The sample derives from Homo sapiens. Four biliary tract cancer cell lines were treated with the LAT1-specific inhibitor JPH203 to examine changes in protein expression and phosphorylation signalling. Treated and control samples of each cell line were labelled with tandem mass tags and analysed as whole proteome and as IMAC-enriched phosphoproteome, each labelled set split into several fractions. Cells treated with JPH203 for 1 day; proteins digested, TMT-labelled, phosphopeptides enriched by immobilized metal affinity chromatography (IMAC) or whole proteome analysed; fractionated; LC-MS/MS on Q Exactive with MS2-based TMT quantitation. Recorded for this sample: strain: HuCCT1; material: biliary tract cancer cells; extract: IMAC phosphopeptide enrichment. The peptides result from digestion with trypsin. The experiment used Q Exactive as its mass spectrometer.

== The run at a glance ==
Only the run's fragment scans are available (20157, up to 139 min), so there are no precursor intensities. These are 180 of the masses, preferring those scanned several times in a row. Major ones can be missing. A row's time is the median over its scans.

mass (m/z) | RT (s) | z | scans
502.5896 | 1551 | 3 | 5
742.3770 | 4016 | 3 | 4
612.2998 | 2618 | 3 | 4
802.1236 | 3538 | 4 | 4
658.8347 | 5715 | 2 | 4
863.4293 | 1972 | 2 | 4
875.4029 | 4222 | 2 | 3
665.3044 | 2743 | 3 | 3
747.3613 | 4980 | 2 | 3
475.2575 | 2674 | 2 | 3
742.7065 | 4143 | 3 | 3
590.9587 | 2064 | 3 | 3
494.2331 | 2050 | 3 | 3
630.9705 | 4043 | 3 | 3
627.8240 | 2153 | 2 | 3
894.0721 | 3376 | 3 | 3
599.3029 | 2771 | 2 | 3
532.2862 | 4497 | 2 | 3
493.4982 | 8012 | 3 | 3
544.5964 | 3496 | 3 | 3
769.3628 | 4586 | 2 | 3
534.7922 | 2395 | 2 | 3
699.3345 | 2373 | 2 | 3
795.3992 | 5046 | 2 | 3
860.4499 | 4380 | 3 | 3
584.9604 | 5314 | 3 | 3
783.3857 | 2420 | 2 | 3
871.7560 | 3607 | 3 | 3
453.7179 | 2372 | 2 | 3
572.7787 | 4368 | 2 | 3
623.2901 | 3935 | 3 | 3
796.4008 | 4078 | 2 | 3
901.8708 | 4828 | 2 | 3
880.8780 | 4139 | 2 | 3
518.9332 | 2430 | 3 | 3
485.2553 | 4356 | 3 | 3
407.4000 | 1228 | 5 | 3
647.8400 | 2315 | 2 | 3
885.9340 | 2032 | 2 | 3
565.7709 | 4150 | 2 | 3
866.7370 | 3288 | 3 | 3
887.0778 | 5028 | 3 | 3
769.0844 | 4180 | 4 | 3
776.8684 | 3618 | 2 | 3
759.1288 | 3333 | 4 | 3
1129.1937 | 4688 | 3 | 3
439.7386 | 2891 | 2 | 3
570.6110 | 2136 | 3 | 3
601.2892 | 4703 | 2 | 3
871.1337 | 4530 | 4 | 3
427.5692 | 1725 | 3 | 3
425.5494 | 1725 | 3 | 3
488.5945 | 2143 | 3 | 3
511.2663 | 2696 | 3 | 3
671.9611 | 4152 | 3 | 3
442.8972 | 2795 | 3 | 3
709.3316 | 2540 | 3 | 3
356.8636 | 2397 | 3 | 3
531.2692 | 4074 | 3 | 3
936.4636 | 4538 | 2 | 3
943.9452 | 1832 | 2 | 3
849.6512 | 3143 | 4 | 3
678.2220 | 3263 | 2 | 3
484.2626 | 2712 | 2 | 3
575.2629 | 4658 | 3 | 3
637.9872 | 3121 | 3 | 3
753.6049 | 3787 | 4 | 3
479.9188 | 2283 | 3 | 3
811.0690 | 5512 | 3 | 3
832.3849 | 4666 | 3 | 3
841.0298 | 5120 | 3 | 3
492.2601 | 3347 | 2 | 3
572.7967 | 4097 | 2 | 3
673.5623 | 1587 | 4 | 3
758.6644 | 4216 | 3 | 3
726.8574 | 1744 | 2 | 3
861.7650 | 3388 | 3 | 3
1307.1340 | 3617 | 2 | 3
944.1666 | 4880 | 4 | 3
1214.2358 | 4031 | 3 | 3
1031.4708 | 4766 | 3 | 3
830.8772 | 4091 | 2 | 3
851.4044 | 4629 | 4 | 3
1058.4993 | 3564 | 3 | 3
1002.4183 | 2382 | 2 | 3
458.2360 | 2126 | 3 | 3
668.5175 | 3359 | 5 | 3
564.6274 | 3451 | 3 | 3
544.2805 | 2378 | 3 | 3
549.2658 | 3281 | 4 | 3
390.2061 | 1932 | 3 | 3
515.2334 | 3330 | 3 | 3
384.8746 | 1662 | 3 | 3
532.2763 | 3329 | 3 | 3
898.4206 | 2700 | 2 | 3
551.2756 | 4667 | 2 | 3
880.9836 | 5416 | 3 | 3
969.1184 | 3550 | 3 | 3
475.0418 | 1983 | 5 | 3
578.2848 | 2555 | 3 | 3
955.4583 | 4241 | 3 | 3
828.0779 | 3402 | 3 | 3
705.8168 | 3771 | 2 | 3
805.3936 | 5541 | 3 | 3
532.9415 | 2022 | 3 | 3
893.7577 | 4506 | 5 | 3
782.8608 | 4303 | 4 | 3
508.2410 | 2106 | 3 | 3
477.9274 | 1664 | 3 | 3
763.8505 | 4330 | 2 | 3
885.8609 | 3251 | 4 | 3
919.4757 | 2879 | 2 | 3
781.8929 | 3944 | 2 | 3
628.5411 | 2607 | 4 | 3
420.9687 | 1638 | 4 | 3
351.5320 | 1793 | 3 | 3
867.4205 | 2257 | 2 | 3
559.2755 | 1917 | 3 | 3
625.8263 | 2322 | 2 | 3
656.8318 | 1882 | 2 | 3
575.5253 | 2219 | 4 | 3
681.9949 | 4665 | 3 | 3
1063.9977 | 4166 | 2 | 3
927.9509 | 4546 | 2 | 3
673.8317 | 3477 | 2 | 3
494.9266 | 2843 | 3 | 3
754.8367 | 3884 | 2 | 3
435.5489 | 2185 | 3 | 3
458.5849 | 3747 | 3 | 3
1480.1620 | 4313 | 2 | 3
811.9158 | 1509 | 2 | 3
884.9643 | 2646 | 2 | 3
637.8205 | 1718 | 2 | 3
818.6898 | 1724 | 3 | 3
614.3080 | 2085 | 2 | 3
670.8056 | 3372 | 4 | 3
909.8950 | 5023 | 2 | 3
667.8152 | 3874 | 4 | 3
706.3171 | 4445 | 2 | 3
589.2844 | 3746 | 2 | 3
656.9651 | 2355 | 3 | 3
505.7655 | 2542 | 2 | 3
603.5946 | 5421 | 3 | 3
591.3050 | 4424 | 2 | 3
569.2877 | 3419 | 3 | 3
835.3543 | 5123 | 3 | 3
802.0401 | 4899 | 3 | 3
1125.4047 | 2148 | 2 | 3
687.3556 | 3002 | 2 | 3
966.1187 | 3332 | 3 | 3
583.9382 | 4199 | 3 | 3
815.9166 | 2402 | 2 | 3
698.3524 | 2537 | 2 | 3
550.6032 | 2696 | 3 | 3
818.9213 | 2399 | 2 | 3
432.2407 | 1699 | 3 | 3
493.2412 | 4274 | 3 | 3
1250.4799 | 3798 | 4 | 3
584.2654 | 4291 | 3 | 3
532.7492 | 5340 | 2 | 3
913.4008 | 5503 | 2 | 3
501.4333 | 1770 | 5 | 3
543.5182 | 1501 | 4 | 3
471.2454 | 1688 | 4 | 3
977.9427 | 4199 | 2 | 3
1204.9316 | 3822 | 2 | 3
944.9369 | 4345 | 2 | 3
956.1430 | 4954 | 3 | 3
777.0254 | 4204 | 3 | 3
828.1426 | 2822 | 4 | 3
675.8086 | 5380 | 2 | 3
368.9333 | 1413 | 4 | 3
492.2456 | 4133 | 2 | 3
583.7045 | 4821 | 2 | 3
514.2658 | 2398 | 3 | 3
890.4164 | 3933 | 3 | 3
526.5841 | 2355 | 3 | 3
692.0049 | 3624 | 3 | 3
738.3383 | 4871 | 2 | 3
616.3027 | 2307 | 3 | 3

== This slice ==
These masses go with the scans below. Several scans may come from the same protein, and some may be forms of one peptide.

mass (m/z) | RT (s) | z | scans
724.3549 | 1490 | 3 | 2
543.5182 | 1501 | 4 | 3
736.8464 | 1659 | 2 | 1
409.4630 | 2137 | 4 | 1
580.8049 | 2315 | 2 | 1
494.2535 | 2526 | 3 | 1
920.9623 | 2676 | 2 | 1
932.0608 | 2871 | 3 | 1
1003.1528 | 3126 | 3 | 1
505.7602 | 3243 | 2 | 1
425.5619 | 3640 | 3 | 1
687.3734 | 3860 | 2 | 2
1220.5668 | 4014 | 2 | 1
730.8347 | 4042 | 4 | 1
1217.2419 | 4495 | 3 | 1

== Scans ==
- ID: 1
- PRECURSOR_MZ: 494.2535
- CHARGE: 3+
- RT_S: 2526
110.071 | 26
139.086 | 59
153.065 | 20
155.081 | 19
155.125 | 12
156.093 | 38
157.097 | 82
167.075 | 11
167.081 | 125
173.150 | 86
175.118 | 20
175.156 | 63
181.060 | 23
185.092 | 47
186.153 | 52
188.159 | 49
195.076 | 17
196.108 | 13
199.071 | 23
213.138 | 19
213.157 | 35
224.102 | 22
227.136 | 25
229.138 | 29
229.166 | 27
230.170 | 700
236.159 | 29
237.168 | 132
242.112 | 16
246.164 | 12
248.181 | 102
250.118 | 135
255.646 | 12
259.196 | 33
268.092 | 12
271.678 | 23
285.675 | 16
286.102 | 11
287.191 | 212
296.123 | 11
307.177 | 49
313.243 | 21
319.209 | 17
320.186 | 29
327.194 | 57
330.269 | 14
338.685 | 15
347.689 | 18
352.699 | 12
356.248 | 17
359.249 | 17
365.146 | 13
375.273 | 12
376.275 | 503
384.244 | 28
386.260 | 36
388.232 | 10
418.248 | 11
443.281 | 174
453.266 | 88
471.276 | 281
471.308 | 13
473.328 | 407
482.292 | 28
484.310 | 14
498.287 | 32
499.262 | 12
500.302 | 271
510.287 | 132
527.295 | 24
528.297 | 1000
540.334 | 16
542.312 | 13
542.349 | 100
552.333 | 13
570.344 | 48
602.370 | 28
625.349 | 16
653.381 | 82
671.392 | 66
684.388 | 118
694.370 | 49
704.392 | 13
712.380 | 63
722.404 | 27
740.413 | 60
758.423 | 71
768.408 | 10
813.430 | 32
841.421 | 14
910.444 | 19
Peptide: (+229.16)-GPSGPSES(+79.97)PK(+229.16) (prob. 0.99)
Peak assignments:
y1 376.275
y2 473.328
y2²⁺ 237.168
b1 287.191
b2 384.244
b3 471.276
b4 528.297
b5 625.349
b6 712.380
b7 841.421
y1-NH3 359.249
y3-H3PO4 542.349
y3-H3PO4²⁺ 271.678
y4-H3PO4 671.392
y5-H3PO4 758.423
b3-H2O 453.266
b4-H2O 510.287
b6-H2O 694.370
b8-H3PO4 910.444
a1 259.196
a2 356.248
a3 443.281
a4 500.302
a6 684.388
a7 813.430
int(GP) 155.081
int(PS-CO) 157.097
int(PS-H2O) 167.081
int(PS) 185.092
int(PSG-H2O) 224.102
int(PSG) 242.112
intact tag 230.170

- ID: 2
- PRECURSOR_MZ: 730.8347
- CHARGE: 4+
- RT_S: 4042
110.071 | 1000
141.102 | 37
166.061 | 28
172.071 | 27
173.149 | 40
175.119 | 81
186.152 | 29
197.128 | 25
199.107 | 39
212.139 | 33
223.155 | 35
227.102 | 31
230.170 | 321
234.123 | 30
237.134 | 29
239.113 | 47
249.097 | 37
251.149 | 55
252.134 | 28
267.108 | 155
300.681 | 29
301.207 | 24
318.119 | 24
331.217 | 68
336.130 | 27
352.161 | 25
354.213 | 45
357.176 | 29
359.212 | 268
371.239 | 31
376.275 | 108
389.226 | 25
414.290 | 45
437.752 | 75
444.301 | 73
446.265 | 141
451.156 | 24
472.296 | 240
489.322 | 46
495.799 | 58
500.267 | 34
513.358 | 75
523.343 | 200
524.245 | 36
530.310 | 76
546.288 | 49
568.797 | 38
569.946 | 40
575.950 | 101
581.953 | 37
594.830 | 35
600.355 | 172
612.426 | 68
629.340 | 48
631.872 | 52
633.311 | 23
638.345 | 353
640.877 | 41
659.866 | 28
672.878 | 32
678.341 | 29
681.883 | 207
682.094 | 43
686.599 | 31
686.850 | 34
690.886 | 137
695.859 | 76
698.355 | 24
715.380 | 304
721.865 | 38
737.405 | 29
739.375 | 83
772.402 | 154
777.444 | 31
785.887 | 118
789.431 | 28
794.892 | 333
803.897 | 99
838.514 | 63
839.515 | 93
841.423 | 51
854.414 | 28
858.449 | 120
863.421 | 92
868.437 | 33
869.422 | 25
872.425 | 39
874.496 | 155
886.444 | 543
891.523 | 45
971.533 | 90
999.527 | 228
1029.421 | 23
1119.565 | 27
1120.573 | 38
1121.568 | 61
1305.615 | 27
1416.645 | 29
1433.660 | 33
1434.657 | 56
Peptide: (+229.16)-EIQN(+0.98)GNLHES(+79.97)DSES(+79.97)VPRDFK(+229.16) (prob. 0.90)
Peak assignments:
y1 376.275
y2 523.343
y5 891.523
y5²⁺ 446.265
y6²⁺ 495.799
b1 359.212
b2 472.296
b3 600.355
b4 715.380
b5 772.402
b6 886.444
b7 999.527
b8²⁺ 568.797
y4-NH3 777.444
y4-NH3²⁺ 389.226
y5-NH3 874.496
y5-NH3²⁺ 437.752
y7-H3PO4²⁺ 530.310
y8-H3PO4²⁺ 594.830
y9-H3PO4²⁺ 638.345
y10-H3PO4²⁺ 695.859
b4-NH3 698.355
b6-H2O 868.437
b6-NH3 869.422
b8-NH3 1119.565
a1 331.217
a2 444.301
a6 858.449
a7 971.533
int(GN) 172.071
int(VP) 197.128
int(LH-CO) 223.155
int(HE-CO) 239.113
int(HE-H2O) 249.097
int(LH) 251.149
int(HE) 267.108
int(IQN(+0.98)) 357.176
immonium H 110.071
intact tag 230.170

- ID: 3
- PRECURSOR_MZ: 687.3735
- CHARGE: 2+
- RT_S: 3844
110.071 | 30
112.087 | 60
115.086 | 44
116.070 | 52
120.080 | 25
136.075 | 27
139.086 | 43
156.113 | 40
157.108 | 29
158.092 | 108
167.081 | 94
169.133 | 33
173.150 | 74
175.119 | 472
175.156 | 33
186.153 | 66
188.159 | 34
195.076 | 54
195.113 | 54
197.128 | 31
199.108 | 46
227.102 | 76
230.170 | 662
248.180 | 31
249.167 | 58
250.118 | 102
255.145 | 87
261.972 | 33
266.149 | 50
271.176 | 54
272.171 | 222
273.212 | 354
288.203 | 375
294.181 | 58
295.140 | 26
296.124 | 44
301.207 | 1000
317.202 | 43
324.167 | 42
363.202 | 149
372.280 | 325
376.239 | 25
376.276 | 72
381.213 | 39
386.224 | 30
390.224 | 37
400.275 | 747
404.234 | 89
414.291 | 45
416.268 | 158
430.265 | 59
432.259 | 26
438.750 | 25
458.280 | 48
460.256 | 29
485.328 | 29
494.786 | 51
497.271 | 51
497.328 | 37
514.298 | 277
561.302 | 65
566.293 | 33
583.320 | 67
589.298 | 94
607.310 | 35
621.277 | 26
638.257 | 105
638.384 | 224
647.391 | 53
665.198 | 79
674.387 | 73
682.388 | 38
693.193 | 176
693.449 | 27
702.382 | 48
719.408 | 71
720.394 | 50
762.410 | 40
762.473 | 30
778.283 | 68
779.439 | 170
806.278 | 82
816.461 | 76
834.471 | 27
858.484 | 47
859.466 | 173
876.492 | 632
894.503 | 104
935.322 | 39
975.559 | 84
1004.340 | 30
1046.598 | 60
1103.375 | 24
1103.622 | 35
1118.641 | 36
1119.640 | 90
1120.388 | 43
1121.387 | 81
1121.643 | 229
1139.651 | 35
Peptide: (+229.16)-AVPPVS(+79.97)PELR (prob. 0.99)
Peak assignments:
y1 175.119
y2 288.203
y4 514.298
b1 301.207
b2 400.275
b3 497.328
b5 693.449
y1-H2O 157.108
y1-NH3 158.092
y2-NH3 271.176
y4-NH3 497.271
y5-H3PO4 583.320
y6-H3PO4 682.388
y7-H3PO4 779.439
y7-H3PO4²⁺ 390.224
y8-H3PO4 876.492
y8-H3PO4²⁺ 438.750
y9-H3PO4 975.559
b6-H3PO4 762.473
a1 273.212
a2 372.280
p-H3PO4²⁺ 638.384
int(VP-CO) 169.133
int(PP) 195.113
int(VP) 197.128
int(PE-CO) 199.108
int(PE) 227.102
int(VPP) 294.181
immonium R-NH3 112.087
intact tag 230.170

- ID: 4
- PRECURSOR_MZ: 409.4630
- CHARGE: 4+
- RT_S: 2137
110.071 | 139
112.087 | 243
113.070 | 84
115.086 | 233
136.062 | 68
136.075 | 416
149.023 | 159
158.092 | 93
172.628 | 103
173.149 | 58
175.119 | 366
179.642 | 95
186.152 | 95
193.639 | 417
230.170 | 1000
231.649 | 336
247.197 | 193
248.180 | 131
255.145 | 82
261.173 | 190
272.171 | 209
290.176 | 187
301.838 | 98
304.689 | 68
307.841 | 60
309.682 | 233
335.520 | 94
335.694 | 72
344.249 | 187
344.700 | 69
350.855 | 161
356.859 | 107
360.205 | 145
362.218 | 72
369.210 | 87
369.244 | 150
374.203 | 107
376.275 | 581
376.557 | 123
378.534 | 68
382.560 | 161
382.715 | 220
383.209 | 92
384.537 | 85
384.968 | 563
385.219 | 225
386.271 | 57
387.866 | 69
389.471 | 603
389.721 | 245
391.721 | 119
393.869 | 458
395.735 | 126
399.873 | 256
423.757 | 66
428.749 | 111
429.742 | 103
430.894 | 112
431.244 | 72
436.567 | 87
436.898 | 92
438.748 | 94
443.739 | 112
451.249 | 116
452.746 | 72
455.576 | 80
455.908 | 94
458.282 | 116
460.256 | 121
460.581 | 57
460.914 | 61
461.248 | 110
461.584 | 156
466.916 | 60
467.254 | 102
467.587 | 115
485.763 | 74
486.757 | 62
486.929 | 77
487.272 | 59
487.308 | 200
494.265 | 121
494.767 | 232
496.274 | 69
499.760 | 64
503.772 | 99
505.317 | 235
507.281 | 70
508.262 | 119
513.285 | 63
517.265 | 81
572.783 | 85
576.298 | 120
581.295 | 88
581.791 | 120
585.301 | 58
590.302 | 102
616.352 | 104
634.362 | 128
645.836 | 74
Peptide: (+229.16)-RYS(+79.97)EREEK(+229.16) (prob. 0.99)
Peak assignments:
y1 376.275
y2 505.317
y3 634.362
y4²⁺ 395.735
y5²⁺ 460.256
b1 386.271
b1²⁺ 193.639
y2-H2O 487.308
y3-H2O 616.352
y5-H2O²⁺ 451.249
y6-H3PO4²⁺ 494.767
y7-H3PO4²⁺ 576.298
b3-H3PO4²⁺ 309.682
b4-H3PO4²⁺ 374.203
b7-H3PO4²⁺ 581.295
p-H3PO4⁴⁺ 384.968
immonium R-NH3 112.087
immonium Y 136.075
intact tag 230.170
p-H3PO4⁴⁺ 13C 385.219

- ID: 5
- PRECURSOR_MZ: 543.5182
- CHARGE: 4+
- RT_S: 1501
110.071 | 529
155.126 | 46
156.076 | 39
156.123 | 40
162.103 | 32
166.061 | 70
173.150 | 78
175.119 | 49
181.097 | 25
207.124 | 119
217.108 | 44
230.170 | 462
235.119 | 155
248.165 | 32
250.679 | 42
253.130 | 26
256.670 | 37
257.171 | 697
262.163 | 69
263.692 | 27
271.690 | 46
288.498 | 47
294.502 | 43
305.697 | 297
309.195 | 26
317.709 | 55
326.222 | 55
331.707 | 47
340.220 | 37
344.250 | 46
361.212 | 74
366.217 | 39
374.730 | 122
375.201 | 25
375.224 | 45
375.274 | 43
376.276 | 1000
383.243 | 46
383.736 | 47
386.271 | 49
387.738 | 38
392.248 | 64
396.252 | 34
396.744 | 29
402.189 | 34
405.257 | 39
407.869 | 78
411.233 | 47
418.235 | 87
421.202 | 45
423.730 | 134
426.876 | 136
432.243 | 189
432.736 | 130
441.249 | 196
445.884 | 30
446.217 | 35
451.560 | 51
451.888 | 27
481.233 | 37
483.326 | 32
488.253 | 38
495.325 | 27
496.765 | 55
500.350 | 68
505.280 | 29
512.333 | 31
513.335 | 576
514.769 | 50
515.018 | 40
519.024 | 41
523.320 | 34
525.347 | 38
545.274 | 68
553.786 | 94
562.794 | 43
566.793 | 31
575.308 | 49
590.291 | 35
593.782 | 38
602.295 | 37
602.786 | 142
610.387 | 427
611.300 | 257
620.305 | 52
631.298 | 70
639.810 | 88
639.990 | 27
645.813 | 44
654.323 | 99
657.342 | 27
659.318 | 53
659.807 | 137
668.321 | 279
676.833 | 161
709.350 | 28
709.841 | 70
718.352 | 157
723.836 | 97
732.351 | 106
Peptide: (+229.16)-RRHS(+79.97)DENDGGQPHK(+229.16) (prob. 0.99)
Peak assignments:
y1 376.276
y2 513.335
y2²⁺ 257.171
y3 610.387
y3²⁺ 305.697
b1 386.271
b2²⁺ 271.690
b3²⁺ 340.220
b5²⁺ 481.233
b7³⁺ 402.189
y2-H2O 495.325
y4-NH3²⁺ 361.212
y6-NH3²⁺ 418.235
b2-NH3 525.347
b3-NH3²⁺ 331.707
b4-H3PO4²⁺ 374.730
b5-H3PO4²⁺ 432.243
b6-H3PO4²⁺ 496.765
b7-H3PO4²⁺ 553.786
b8-H3PO4²⁺ 611.300
b9-H3PO4²⁺ 639.810
b10-H3PO4²⁺ 668.321
b11-H3PO4²⁺ 732.351
p-H3PO4⁴⁺ 519.024
int(PH-CO) 207.124
int(PH) 235.119
immonium H 110.071
intact tag 230.170

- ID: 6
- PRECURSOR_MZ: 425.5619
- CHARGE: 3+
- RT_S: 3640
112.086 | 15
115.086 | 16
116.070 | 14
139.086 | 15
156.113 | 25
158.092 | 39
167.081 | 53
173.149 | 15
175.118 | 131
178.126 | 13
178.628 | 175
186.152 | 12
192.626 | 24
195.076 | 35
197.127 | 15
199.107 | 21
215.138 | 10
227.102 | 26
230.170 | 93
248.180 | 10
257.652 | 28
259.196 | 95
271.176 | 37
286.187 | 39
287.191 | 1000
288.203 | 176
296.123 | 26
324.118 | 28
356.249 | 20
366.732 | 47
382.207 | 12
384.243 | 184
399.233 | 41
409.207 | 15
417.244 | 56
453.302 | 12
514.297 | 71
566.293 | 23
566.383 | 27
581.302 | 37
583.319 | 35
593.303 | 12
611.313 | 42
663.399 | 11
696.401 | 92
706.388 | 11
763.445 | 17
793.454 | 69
Peptide: (+229.16)-GPPLS(+79.97)PEIR (prob. 0.99)
Peak assignments:
y1 175.118
y2 288.203
y3 417.244
y4 514.297
y4²⁺ 257.652
b1 287.191
b2 384.243
y1-NH3 158.092
y2-NH3 271.176
y3-H2O 399.233
y5-H3PO4 583.319
y6-H3PO4 696.401
y7-H3PO4 793.454
b5-H3PO4 663.399
a1 259.196
a2 356.249
a3 453.302
int(PE-CO) 199.107
int(PE) 227.102
immonium R-NH3 112.086
intact tag 230.170

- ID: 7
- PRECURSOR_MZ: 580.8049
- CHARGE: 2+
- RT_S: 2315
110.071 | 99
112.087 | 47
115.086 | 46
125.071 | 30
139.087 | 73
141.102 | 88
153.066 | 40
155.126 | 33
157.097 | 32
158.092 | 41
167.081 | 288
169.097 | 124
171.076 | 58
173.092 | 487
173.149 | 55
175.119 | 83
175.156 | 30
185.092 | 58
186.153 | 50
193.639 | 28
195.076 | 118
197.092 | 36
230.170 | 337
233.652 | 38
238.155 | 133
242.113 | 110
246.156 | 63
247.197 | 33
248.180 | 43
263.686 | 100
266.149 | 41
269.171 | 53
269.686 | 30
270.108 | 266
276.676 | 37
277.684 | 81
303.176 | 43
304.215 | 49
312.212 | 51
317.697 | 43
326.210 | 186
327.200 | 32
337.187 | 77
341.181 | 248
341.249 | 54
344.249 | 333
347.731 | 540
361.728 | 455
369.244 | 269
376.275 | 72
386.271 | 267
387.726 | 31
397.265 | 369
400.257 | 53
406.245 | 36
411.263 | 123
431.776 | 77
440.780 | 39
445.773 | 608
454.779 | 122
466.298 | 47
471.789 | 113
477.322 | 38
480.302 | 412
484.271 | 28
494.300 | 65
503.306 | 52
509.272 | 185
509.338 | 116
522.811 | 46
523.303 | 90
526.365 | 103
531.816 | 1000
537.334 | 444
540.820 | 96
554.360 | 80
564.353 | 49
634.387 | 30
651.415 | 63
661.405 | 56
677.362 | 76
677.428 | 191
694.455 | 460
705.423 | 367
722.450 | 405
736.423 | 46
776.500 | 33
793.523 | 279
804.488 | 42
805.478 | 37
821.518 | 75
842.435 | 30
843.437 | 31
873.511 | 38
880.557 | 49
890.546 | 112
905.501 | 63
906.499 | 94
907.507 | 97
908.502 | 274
Peptide: (+229.16)-RPAPAVS(+79.97)PG (prob. 0.99)
Peak assignments:
y2 173.092
b1 386.271
b3 554.360
b4 651.415
b4²⁺ 326.210
b5 722.450
b5²⁺ 361.728
b6 821.518
b6²⁺ 411.263
y3-H3PO4 242.113
y4-H3PO4 341.181
y6-H3PO4 509.272
y8-H3PO4 677.362
b2-NH3 466.298
b3-NH3 537.334
b4-NH3 634.387
b4-NH3²⁺ 317.697
b5-NH3 705.423
b6-NH3 804.488
b7-H3PO4 890.546
b7-H3PO4²⁺ 445.773
b8-H3PO4²⁺ 494.300
a3 526.365
a5 694.455
a6 793.523
p-H3PO4²⁺ 531.816
int(PA-CO) 141.102
int(PA) 169.097
int(PAP) 266.149
int(PAPA) 337.187
immonium R-NH3 112.087
intact tag 230.170

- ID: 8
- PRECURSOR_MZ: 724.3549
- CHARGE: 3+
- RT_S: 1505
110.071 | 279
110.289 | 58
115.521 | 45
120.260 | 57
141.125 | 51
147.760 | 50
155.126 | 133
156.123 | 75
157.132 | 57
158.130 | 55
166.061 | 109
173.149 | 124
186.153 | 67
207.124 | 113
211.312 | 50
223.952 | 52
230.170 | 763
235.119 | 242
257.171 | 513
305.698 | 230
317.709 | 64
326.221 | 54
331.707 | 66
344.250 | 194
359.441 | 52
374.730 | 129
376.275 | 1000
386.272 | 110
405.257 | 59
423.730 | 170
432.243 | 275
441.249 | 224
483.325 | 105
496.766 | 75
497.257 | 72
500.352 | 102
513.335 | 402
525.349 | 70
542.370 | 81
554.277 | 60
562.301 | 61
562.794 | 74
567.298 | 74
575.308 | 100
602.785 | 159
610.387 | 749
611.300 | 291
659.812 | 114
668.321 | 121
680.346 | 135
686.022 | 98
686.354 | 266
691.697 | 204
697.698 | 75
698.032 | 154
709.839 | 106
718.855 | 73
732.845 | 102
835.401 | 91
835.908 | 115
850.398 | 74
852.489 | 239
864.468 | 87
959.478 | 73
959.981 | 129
Same neutral mass as scan 5, in a different charge state and at about the same time. The peaks in common include that scan's b1, y1, y2, y2²⁺, y3 and y3²⁺.
Peptide: (+229.16)-RRHS(+79.97)DENDGGQPHK(+229.16) (prob. 0.99)
Peak assignments:
y1 376.275
y2 513.335
y2²⁺ 257.171
y3 610.387
y3²⁺ 305.698
y6 852.489
b1 386.272
b2 542.370
b2-NH3 525.349
b3-NH3²⁺ 331.707
b4-H3PO4²⁺ 374.730
b5-H3PO4²⁺ 432.243
b6-H3PO4²⁺ 496.766
b8-H3PO4²⁺ 611.300
b10-H3PO4²⁺ 668.321
p-H3PO4³⁺ 691.697
int(PH-CO) 207.124
int(PH) 235.119
immonium H 110.071
intact tag 230.170

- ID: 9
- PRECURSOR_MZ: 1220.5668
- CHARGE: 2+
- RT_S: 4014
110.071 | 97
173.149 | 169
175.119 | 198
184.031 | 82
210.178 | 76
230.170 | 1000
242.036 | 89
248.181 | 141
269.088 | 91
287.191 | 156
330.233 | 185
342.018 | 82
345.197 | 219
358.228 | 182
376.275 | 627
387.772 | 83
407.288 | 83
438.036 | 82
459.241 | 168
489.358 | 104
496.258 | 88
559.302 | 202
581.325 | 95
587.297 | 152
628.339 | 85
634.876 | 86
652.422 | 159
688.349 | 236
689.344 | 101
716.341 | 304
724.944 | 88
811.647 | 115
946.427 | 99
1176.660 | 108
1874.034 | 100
Peptide: (+229.16)-DNQESS(+79.97)DAELSSSEYIK(+229.16) (prob. 0.30); or (+229.16)-DNQES(+79.97)SDAELSSSEYIK(+229.16) (prob. 0.25); or (+229.16)-DNQESSDAELS(+79.97)SSEYIK(+229.16) (prob. 0.10); or (+229.16)-DNQESSDAELSS(+79.97)SEYIK(+229.16) (prob. 0.10); or other (prob. 0.25)
The fragments leave the site open.
Peak assignments under the best match:
y1 376.275
y2 489.358
y3 652.422
b1 345.197
b2 459.241
b3 587.297
b4 716.341
a3 559.302
a4 688.349
intact tag 230.170

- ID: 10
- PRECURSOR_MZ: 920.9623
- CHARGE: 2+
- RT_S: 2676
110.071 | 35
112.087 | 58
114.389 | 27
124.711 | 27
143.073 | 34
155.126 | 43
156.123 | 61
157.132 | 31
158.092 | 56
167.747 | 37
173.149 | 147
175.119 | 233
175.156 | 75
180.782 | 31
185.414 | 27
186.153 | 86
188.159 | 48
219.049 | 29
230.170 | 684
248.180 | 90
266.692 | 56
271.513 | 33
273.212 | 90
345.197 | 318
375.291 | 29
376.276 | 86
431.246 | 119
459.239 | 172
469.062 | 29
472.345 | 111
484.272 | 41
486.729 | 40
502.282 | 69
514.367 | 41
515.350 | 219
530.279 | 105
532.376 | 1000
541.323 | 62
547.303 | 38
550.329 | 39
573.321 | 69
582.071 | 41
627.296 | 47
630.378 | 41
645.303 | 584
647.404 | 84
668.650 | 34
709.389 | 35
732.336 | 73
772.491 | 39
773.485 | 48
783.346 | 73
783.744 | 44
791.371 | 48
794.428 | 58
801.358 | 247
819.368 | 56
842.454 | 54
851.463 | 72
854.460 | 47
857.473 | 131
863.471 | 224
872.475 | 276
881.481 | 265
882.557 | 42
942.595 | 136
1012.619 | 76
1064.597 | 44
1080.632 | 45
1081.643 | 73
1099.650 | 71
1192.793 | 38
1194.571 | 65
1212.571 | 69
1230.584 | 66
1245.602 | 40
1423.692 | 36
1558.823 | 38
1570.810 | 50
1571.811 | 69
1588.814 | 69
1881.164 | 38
Peptide: (+229.16)-DNADSS(+79.97)PVVDK(+229.16)R (prob. 0.98)
Peak assignments:
y1 175.119
y2 532.376
y3 647.404
y6 942.595
b1 345.197
b2 459.239
b3 530.279
b4 645.303
b5 732.336
y1-NH3 158.092
y2-H2O 514.367
y2-NH3 515.350
y3-NH3 630.378
b4-H2O 627.296
b6-H3PO4 801.358
a2 431.246
a3 502.282
immonium R-NH3 112.087
intact tag 230.170

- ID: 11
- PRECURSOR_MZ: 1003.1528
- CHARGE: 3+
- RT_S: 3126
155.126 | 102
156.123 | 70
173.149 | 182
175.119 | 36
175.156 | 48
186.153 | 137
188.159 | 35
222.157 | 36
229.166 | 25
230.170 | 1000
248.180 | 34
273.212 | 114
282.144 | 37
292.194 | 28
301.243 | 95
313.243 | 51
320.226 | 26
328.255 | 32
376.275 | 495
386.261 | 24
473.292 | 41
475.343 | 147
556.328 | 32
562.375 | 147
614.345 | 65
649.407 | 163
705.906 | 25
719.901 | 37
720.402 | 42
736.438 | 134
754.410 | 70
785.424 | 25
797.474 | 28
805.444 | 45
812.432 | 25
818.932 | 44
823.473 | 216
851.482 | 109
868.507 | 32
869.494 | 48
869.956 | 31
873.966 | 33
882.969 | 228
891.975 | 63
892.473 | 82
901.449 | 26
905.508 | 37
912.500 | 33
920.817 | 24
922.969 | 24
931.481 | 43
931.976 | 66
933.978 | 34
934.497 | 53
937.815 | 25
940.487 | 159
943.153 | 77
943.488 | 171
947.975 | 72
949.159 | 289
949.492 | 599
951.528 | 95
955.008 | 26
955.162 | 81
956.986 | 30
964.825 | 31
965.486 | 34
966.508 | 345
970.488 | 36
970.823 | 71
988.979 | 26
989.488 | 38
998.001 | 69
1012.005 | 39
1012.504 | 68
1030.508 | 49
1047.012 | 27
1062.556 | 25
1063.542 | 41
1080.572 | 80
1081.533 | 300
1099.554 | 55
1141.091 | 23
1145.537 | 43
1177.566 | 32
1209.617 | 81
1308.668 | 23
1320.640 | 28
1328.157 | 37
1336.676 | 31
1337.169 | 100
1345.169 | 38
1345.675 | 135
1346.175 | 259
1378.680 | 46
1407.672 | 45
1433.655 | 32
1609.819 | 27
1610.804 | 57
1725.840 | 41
Peptide: unknown

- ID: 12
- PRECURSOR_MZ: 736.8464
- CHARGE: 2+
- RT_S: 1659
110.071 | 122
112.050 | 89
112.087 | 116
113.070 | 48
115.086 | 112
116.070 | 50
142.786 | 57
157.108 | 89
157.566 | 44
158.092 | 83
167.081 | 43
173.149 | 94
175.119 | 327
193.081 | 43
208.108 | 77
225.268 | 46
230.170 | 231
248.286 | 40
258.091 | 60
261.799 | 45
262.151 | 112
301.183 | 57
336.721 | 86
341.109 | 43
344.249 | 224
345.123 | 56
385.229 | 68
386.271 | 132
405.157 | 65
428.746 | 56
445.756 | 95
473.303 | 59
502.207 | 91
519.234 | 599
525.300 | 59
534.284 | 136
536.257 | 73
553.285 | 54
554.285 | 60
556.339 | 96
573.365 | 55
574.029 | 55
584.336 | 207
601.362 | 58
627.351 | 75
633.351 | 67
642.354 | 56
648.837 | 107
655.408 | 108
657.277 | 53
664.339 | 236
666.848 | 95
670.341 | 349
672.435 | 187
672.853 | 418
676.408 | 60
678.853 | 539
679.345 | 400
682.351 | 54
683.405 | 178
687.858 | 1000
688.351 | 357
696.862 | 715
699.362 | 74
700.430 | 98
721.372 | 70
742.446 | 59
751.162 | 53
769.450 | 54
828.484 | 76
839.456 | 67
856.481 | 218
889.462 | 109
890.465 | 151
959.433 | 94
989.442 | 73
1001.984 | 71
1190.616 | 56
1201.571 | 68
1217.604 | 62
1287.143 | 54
Peptide: (+229.16)-RSQVSS(+79.97)PC(+57.02)SR (prob. 0.70); or (+229.16)-RSQVS(+79.97)SPC(+57.02)SR (prob. 0.30)
The fragments leave the site open.
Peak assignments under the best match:
y1 175.119
y2 262.151
y4 519.234
b1 386.271
b2 473.303
b3 601.362
b4 700.430
y1-H2O 157.108
y1-NH3 158.092
y3-NH3 405.157
y4-NH3 502.207
y9-H3PO4 989.442
b3-NH3 584.336
b4-NH3 683.405
b5-H2O 769.450
b5-H2O²⁺ 385.229
b6-H3PO4 856.481
b6-H3PO4²⁺ 428.746
a3 573.365
a4 672.435
p-H3PO4²⁺ 687.858
int(PC(+57.02)S) 345.123
immonium R-NH3 112.087
intact tag 230.170

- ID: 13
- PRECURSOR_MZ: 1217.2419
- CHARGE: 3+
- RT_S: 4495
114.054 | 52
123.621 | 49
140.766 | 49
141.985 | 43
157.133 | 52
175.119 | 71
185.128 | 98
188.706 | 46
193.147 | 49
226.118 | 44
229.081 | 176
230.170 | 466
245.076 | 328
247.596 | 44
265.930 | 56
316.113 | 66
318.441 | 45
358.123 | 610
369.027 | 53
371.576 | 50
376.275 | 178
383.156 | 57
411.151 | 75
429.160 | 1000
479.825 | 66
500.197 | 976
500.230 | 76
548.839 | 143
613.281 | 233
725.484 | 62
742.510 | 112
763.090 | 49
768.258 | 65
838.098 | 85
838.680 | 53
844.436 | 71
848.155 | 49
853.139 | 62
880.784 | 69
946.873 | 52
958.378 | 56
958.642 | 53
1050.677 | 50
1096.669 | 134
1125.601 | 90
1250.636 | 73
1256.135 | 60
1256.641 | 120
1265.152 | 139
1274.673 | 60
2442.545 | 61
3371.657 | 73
Peptide: (+42.01)-ADEAALALQPGGS(+79.97)PSAAGADREAASS(+79.97)PAGEPLRK(+229.16) (prob. 0.35); or (+42.01)-ADEAALALQPGGSPSAAGADREAAS(+79.97)S(+79.97)PAGEPLRK(+229.16) (prob. 0.30); or (+42.01)-ADEAALALQPGGS(+79.97)PS(+79.97)AAGADREAASSPAGEPLRK(+229.16) (prob. 0.15); or (+42.01)-ADEAALALQPGGSPS(+79.97)AAGADREAASS(+79.97)PAGEPLRK(+229.16) (prob. 0.10); or other (prob. 0.10)
The fragments leave the site open.
Peak assignments under the best match:
y1 376.275
y4 742.510
y8 1096.669
y8²⁺ 548.839
b1 114.054
b2 229.081
b3 358.123
b4 429.160
b5 500.197
b6 613.281
y4-NH3 725.484
b4-H2O 411.151
int(AL-CO) 157.133
int(AL) 185.128
int(QP) 226.118
int(DE) 245.076
int(DEA) 316.113
intact tag 230.170

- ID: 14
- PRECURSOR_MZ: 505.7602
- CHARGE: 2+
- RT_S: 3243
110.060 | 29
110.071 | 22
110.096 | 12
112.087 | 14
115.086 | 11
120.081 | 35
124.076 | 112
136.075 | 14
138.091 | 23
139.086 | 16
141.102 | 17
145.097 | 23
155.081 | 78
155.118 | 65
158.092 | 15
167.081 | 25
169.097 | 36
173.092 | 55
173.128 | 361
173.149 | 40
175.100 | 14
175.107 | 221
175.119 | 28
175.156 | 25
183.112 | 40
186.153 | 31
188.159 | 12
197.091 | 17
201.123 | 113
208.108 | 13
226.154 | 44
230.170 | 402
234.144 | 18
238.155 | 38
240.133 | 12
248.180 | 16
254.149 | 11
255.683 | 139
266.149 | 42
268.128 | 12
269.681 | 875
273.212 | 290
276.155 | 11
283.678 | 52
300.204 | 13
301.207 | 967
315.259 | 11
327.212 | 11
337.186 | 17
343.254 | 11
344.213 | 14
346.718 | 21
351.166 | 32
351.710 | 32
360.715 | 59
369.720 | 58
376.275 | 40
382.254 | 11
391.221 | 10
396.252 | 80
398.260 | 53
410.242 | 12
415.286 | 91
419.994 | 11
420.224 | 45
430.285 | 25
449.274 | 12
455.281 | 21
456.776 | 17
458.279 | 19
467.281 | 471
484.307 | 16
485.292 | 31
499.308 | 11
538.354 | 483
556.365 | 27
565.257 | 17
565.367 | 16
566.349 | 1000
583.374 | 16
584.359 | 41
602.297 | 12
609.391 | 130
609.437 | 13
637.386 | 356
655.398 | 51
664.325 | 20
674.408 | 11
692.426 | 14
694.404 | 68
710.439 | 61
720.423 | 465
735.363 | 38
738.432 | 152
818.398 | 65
Peptide: (+229.16)-APS(+79.97)VATVG (prob. 0.99)
Peak assignments:
y2 175.107
y3 276.155
b1 301.207
b2 398.260
b3 565.257
b4 664.325
b5 735.363
b3-H3PO4 467.281
b4-H3PO4 566.349
b5-H3PO4 637.386
b6-H3PO4 738.432
b6-H2O 818.398
a1 273.212
int(AT-CO) 145.097
int(AT-H2O) 155.081
int(AT) 173.092
int(TV-CO) 173.128
int(TV-H2O) 183.112
int(TV) 201.123
intact tag 230.170

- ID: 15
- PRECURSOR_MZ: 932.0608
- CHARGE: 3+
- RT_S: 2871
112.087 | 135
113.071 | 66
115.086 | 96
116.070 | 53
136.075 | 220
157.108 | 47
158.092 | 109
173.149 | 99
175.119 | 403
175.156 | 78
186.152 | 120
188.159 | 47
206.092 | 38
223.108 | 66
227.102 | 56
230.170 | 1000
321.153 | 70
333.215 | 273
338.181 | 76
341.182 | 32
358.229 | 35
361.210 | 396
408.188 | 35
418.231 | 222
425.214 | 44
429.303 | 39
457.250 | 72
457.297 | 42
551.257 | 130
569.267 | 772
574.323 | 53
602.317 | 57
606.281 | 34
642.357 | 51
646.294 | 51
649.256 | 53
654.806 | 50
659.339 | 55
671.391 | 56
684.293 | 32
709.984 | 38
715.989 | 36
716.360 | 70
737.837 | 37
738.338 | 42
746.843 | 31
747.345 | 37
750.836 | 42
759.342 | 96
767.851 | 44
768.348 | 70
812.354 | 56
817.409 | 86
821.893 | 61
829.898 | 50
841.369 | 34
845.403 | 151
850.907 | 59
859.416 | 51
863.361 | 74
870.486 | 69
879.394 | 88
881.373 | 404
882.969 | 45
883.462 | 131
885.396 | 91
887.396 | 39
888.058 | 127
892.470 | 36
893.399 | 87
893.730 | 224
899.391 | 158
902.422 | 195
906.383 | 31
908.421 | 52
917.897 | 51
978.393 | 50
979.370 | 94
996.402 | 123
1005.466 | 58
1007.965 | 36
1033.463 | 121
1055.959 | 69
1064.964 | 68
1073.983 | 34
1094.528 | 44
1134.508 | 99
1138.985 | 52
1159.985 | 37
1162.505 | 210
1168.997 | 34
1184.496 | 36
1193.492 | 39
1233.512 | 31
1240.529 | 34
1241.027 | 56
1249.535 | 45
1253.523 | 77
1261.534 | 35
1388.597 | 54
Peptide: (+229.16)-MGPSGGEGMEPERRDS(+79.97)QDGSSYR (prob. 0.99)
Peak assignments:
y1 175.119
y2 338.181
y3 425.214
y5 569.267
y6 684.293
y7 812.354
b1 361.210
b2 418.231
b4 602.317
b5 659.339
b6 716.360
b7 845.403
b8 902.422
b9 1033.463
b10 1162.505
b12 1388.597
b14²⁺ 850.907
b15²⁺ 908.421
b17²⁺ 1055.959
y1-H2O 157.108
y1-NH3 158.092
y2-NH3 321.153
y3-NH3 408.188
y5-H2O 551.257
y9-H3PO4 996.402
y11-H3PO4²⁺ 654.806
y13-H3PO4²⁺ 767.851
b22-H3PO4²⁺ 1261.534
a1 333.215
a4 574.323
a7 817.409
a9 1005.466
a10 1134.508
int(EP) 227.102
immonium R-NH3 112.087
immonium Y 136.075
intact tag 230.170
y13-H3PO4²⁺ 13C 768.348

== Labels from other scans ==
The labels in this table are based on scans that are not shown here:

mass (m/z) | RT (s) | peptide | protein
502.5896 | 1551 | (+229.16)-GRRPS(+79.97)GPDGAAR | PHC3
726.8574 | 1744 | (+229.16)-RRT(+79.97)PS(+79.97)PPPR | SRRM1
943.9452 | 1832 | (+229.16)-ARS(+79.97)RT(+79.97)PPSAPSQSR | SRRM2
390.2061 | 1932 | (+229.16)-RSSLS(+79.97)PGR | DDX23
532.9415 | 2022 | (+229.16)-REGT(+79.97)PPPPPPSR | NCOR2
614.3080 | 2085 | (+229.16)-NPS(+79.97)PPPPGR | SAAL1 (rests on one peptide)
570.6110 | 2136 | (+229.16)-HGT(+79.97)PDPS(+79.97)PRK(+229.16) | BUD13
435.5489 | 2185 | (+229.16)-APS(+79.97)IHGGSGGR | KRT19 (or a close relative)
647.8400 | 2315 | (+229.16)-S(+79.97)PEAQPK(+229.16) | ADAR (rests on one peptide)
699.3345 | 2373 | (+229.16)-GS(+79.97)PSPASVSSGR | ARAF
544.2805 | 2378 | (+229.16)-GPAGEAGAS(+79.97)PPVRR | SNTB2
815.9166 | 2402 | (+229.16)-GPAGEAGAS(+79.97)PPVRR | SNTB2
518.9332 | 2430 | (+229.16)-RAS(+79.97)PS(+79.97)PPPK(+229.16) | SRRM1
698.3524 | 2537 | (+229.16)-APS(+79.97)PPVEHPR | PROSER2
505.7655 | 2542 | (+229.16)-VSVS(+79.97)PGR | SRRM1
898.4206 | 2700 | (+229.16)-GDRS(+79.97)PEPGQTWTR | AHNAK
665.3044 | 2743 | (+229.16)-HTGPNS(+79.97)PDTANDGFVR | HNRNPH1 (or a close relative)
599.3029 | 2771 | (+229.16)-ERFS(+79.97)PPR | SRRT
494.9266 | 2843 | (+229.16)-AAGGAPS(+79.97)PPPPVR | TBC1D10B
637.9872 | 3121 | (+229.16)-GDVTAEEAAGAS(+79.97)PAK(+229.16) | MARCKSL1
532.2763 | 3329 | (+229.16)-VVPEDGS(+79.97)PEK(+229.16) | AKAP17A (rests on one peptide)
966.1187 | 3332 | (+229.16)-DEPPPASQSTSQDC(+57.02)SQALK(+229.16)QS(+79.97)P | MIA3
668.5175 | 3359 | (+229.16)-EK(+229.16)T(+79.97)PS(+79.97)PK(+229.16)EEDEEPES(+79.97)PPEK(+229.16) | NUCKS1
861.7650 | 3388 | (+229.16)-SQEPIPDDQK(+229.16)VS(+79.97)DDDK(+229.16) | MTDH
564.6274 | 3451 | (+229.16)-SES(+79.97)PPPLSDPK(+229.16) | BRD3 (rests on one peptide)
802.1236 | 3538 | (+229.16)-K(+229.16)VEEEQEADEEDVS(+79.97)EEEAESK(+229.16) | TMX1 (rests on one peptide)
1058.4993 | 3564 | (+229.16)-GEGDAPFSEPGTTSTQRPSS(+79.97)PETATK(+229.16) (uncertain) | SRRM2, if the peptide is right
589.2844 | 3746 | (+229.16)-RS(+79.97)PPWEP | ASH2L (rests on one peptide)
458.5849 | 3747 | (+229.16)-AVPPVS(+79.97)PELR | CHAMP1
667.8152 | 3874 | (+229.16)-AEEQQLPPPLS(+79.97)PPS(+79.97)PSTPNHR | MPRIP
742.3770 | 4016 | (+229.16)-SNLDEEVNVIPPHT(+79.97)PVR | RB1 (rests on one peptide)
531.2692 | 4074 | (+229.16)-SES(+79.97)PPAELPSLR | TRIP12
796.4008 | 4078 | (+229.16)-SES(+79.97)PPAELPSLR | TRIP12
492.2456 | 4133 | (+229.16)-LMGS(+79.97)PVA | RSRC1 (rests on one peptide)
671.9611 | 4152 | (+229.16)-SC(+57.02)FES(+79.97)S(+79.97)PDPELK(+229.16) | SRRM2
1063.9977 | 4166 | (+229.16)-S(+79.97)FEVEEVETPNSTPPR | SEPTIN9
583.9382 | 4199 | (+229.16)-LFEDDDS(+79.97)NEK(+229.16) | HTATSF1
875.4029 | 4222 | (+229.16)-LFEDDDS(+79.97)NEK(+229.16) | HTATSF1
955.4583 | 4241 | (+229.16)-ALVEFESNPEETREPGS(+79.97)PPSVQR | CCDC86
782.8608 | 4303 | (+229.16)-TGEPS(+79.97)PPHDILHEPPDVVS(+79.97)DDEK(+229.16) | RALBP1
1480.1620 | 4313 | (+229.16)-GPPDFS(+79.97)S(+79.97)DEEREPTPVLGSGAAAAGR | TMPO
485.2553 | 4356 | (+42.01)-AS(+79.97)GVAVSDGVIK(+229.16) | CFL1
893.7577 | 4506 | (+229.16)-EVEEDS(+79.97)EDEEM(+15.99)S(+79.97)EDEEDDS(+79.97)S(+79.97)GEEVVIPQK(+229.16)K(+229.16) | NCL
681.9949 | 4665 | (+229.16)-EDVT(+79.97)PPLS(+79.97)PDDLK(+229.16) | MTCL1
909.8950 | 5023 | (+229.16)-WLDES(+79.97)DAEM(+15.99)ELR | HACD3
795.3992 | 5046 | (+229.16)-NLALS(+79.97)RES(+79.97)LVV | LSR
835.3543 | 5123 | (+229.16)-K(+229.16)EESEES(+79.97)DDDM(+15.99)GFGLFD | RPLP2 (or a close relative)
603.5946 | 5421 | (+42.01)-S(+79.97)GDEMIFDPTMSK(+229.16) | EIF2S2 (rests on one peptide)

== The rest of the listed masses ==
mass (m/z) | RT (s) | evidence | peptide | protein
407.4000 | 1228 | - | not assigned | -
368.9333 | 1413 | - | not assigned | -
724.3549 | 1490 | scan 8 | (+229.16)-RRHS(+79.97)DENDGGQPHK(+229.16) | NCBP1
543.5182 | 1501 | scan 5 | (+229.16)-RRHS(+79.97)DENDGGQPHK(+229.16) | NCBP1
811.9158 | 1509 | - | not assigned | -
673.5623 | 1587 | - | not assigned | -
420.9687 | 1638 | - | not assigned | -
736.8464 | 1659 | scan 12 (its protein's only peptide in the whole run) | (+229.16)-RSQVSS(+79.97)PC(+57.02)SR (site uncertain) | MUTYH (rests on one peptide)
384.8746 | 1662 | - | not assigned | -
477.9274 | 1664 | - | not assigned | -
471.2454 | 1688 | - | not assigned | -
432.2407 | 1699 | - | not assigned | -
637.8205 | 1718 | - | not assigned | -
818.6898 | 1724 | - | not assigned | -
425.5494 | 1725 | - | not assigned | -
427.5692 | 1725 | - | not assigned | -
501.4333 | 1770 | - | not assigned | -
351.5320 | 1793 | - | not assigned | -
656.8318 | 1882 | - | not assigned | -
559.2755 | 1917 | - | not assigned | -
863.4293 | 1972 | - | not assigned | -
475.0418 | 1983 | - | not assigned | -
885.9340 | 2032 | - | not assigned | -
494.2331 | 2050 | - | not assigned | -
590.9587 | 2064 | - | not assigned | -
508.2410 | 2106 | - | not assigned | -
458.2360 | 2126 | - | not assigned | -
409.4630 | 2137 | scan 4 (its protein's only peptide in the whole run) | (+229.16)-RYS(+79.97)EREEK(+229.16) | FBXO38 (rests on one peptide)
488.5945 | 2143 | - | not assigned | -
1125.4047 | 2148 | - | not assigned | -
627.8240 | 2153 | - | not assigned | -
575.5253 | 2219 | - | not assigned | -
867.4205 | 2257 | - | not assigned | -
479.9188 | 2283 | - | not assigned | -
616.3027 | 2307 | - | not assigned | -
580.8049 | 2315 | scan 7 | (+229.16)-RPAPAVS(+79.97)PG | CHAMP1
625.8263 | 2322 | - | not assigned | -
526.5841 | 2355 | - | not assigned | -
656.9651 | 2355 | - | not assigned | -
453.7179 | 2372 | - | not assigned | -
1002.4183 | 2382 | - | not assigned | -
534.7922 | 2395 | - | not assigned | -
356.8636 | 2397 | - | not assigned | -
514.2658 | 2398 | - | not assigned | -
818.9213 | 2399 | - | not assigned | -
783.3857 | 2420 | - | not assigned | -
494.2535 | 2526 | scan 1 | (+229.16)-GPSGPSES(+79.97)PK(+229.16) | CHAMP1
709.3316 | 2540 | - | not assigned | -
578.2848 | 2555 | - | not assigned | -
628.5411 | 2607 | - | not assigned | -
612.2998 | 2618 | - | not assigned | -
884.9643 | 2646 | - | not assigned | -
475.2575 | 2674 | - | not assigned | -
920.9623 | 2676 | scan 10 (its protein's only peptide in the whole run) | (+229.16)-DNADSS(+79.97)PVVDK(+229.16)R | KTN1 (rests on one peptide)
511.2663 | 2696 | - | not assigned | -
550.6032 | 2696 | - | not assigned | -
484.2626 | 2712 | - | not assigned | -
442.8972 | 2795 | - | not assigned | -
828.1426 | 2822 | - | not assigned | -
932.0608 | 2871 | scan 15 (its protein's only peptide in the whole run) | (+229.16)-MGPSGGEGMEPERRDS(+79.97)QDGSSYR | LASP1 (rests on one peptide)
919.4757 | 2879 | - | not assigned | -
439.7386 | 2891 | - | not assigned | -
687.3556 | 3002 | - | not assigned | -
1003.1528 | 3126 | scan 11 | not assigned | -
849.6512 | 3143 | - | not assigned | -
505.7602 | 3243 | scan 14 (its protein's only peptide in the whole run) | (+229.16)-APS(+79.97)VATVG | FLNB (rests on one peptide)
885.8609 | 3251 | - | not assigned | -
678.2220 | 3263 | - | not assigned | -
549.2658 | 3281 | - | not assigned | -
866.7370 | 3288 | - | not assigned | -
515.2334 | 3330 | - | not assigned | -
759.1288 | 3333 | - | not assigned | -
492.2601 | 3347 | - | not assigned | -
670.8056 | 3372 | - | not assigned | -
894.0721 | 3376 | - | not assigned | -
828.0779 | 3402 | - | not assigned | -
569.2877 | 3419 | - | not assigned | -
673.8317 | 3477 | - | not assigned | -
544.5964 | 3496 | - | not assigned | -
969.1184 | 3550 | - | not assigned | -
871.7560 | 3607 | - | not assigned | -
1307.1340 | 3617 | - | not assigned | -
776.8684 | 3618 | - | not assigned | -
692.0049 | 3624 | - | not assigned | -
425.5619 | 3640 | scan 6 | (+229.16)-GPPLS(+79.97)PEIR | CHAMP1
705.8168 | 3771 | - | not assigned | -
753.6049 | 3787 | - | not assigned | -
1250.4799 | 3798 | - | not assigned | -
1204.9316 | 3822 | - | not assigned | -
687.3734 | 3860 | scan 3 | (+229.16)-AVPPVS(+79.97)PELR | CHAMP1
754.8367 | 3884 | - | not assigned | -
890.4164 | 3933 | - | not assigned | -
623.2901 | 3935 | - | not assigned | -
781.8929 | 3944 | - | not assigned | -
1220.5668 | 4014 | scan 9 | (+229.16)-DNQESS(+79.97)DAELSSSEYIK(+229.16) (only a guess) | CHAMP1, if the peptide is right
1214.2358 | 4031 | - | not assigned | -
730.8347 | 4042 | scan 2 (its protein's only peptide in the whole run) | (+229.16)-EIQN(+0.98)GNLHES(+79.97)DSES(+79.97)VPRDFK(+229.16) | KTN1 (rests on one peptide)
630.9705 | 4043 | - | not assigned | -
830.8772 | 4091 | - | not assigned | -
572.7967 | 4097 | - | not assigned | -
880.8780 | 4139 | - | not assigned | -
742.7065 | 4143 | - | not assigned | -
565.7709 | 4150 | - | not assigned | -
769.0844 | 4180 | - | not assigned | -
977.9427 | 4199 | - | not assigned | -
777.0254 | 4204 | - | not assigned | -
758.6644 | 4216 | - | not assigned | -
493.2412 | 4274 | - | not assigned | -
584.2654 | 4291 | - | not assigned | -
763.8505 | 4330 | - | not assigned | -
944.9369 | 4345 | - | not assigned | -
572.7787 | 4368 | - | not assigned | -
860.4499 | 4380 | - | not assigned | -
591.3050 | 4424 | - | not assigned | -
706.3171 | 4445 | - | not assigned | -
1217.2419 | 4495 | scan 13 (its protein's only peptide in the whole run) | (+42.01)-ADEAALALQPGGS(+79.97)PSAAGADREAASS(+79.97)PAGEPLRK(+229.16) (site uncertain) | SIRT1 (rests on one peptide)
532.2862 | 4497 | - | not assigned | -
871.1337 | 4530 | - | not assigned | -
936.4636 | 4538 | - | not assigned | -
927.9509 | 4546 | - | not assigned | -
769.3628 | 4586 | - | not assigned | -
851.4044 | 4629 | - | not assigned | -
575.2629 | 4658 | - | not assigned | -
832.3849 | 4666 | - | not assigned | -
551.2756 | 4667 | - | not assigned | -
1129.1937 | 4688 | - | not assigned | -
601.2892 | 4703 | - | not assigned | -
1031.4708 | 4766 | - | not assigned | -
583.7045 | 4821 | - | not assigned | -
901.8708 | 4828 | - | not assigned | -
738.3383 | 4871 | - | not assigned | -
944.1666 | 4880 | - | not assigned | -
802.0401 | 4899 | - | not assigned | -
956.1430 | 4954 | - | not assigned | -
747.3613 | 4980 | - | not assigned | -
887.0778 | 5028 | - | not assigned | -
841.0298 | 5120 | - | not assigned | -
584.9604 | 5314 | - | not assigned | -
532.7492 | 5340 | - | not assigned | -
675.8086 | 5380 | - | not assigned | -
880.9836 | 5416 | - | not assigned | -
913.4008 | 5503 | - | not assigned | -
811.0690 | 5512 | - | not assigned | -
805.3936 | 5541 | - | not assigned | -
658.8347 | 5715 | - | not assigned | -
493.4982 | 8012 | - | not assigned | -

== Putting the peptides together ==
- Scans 1, 3, 6 and 7: 4 peptides of Chromosome alignment-maintaining phosphoprotein 1 (CHAMP1, Q96JM3). These scans cover residues 302-310, 411-420, 423-431 and 500-509 of its 812 residues. Scan 9 may belong here too.
- Scans 2 and 10: 2 peptides of Kinectin (KTN1, Q86UP2). These scans cover residues 66-85 and 238-249 of its 1357 residues.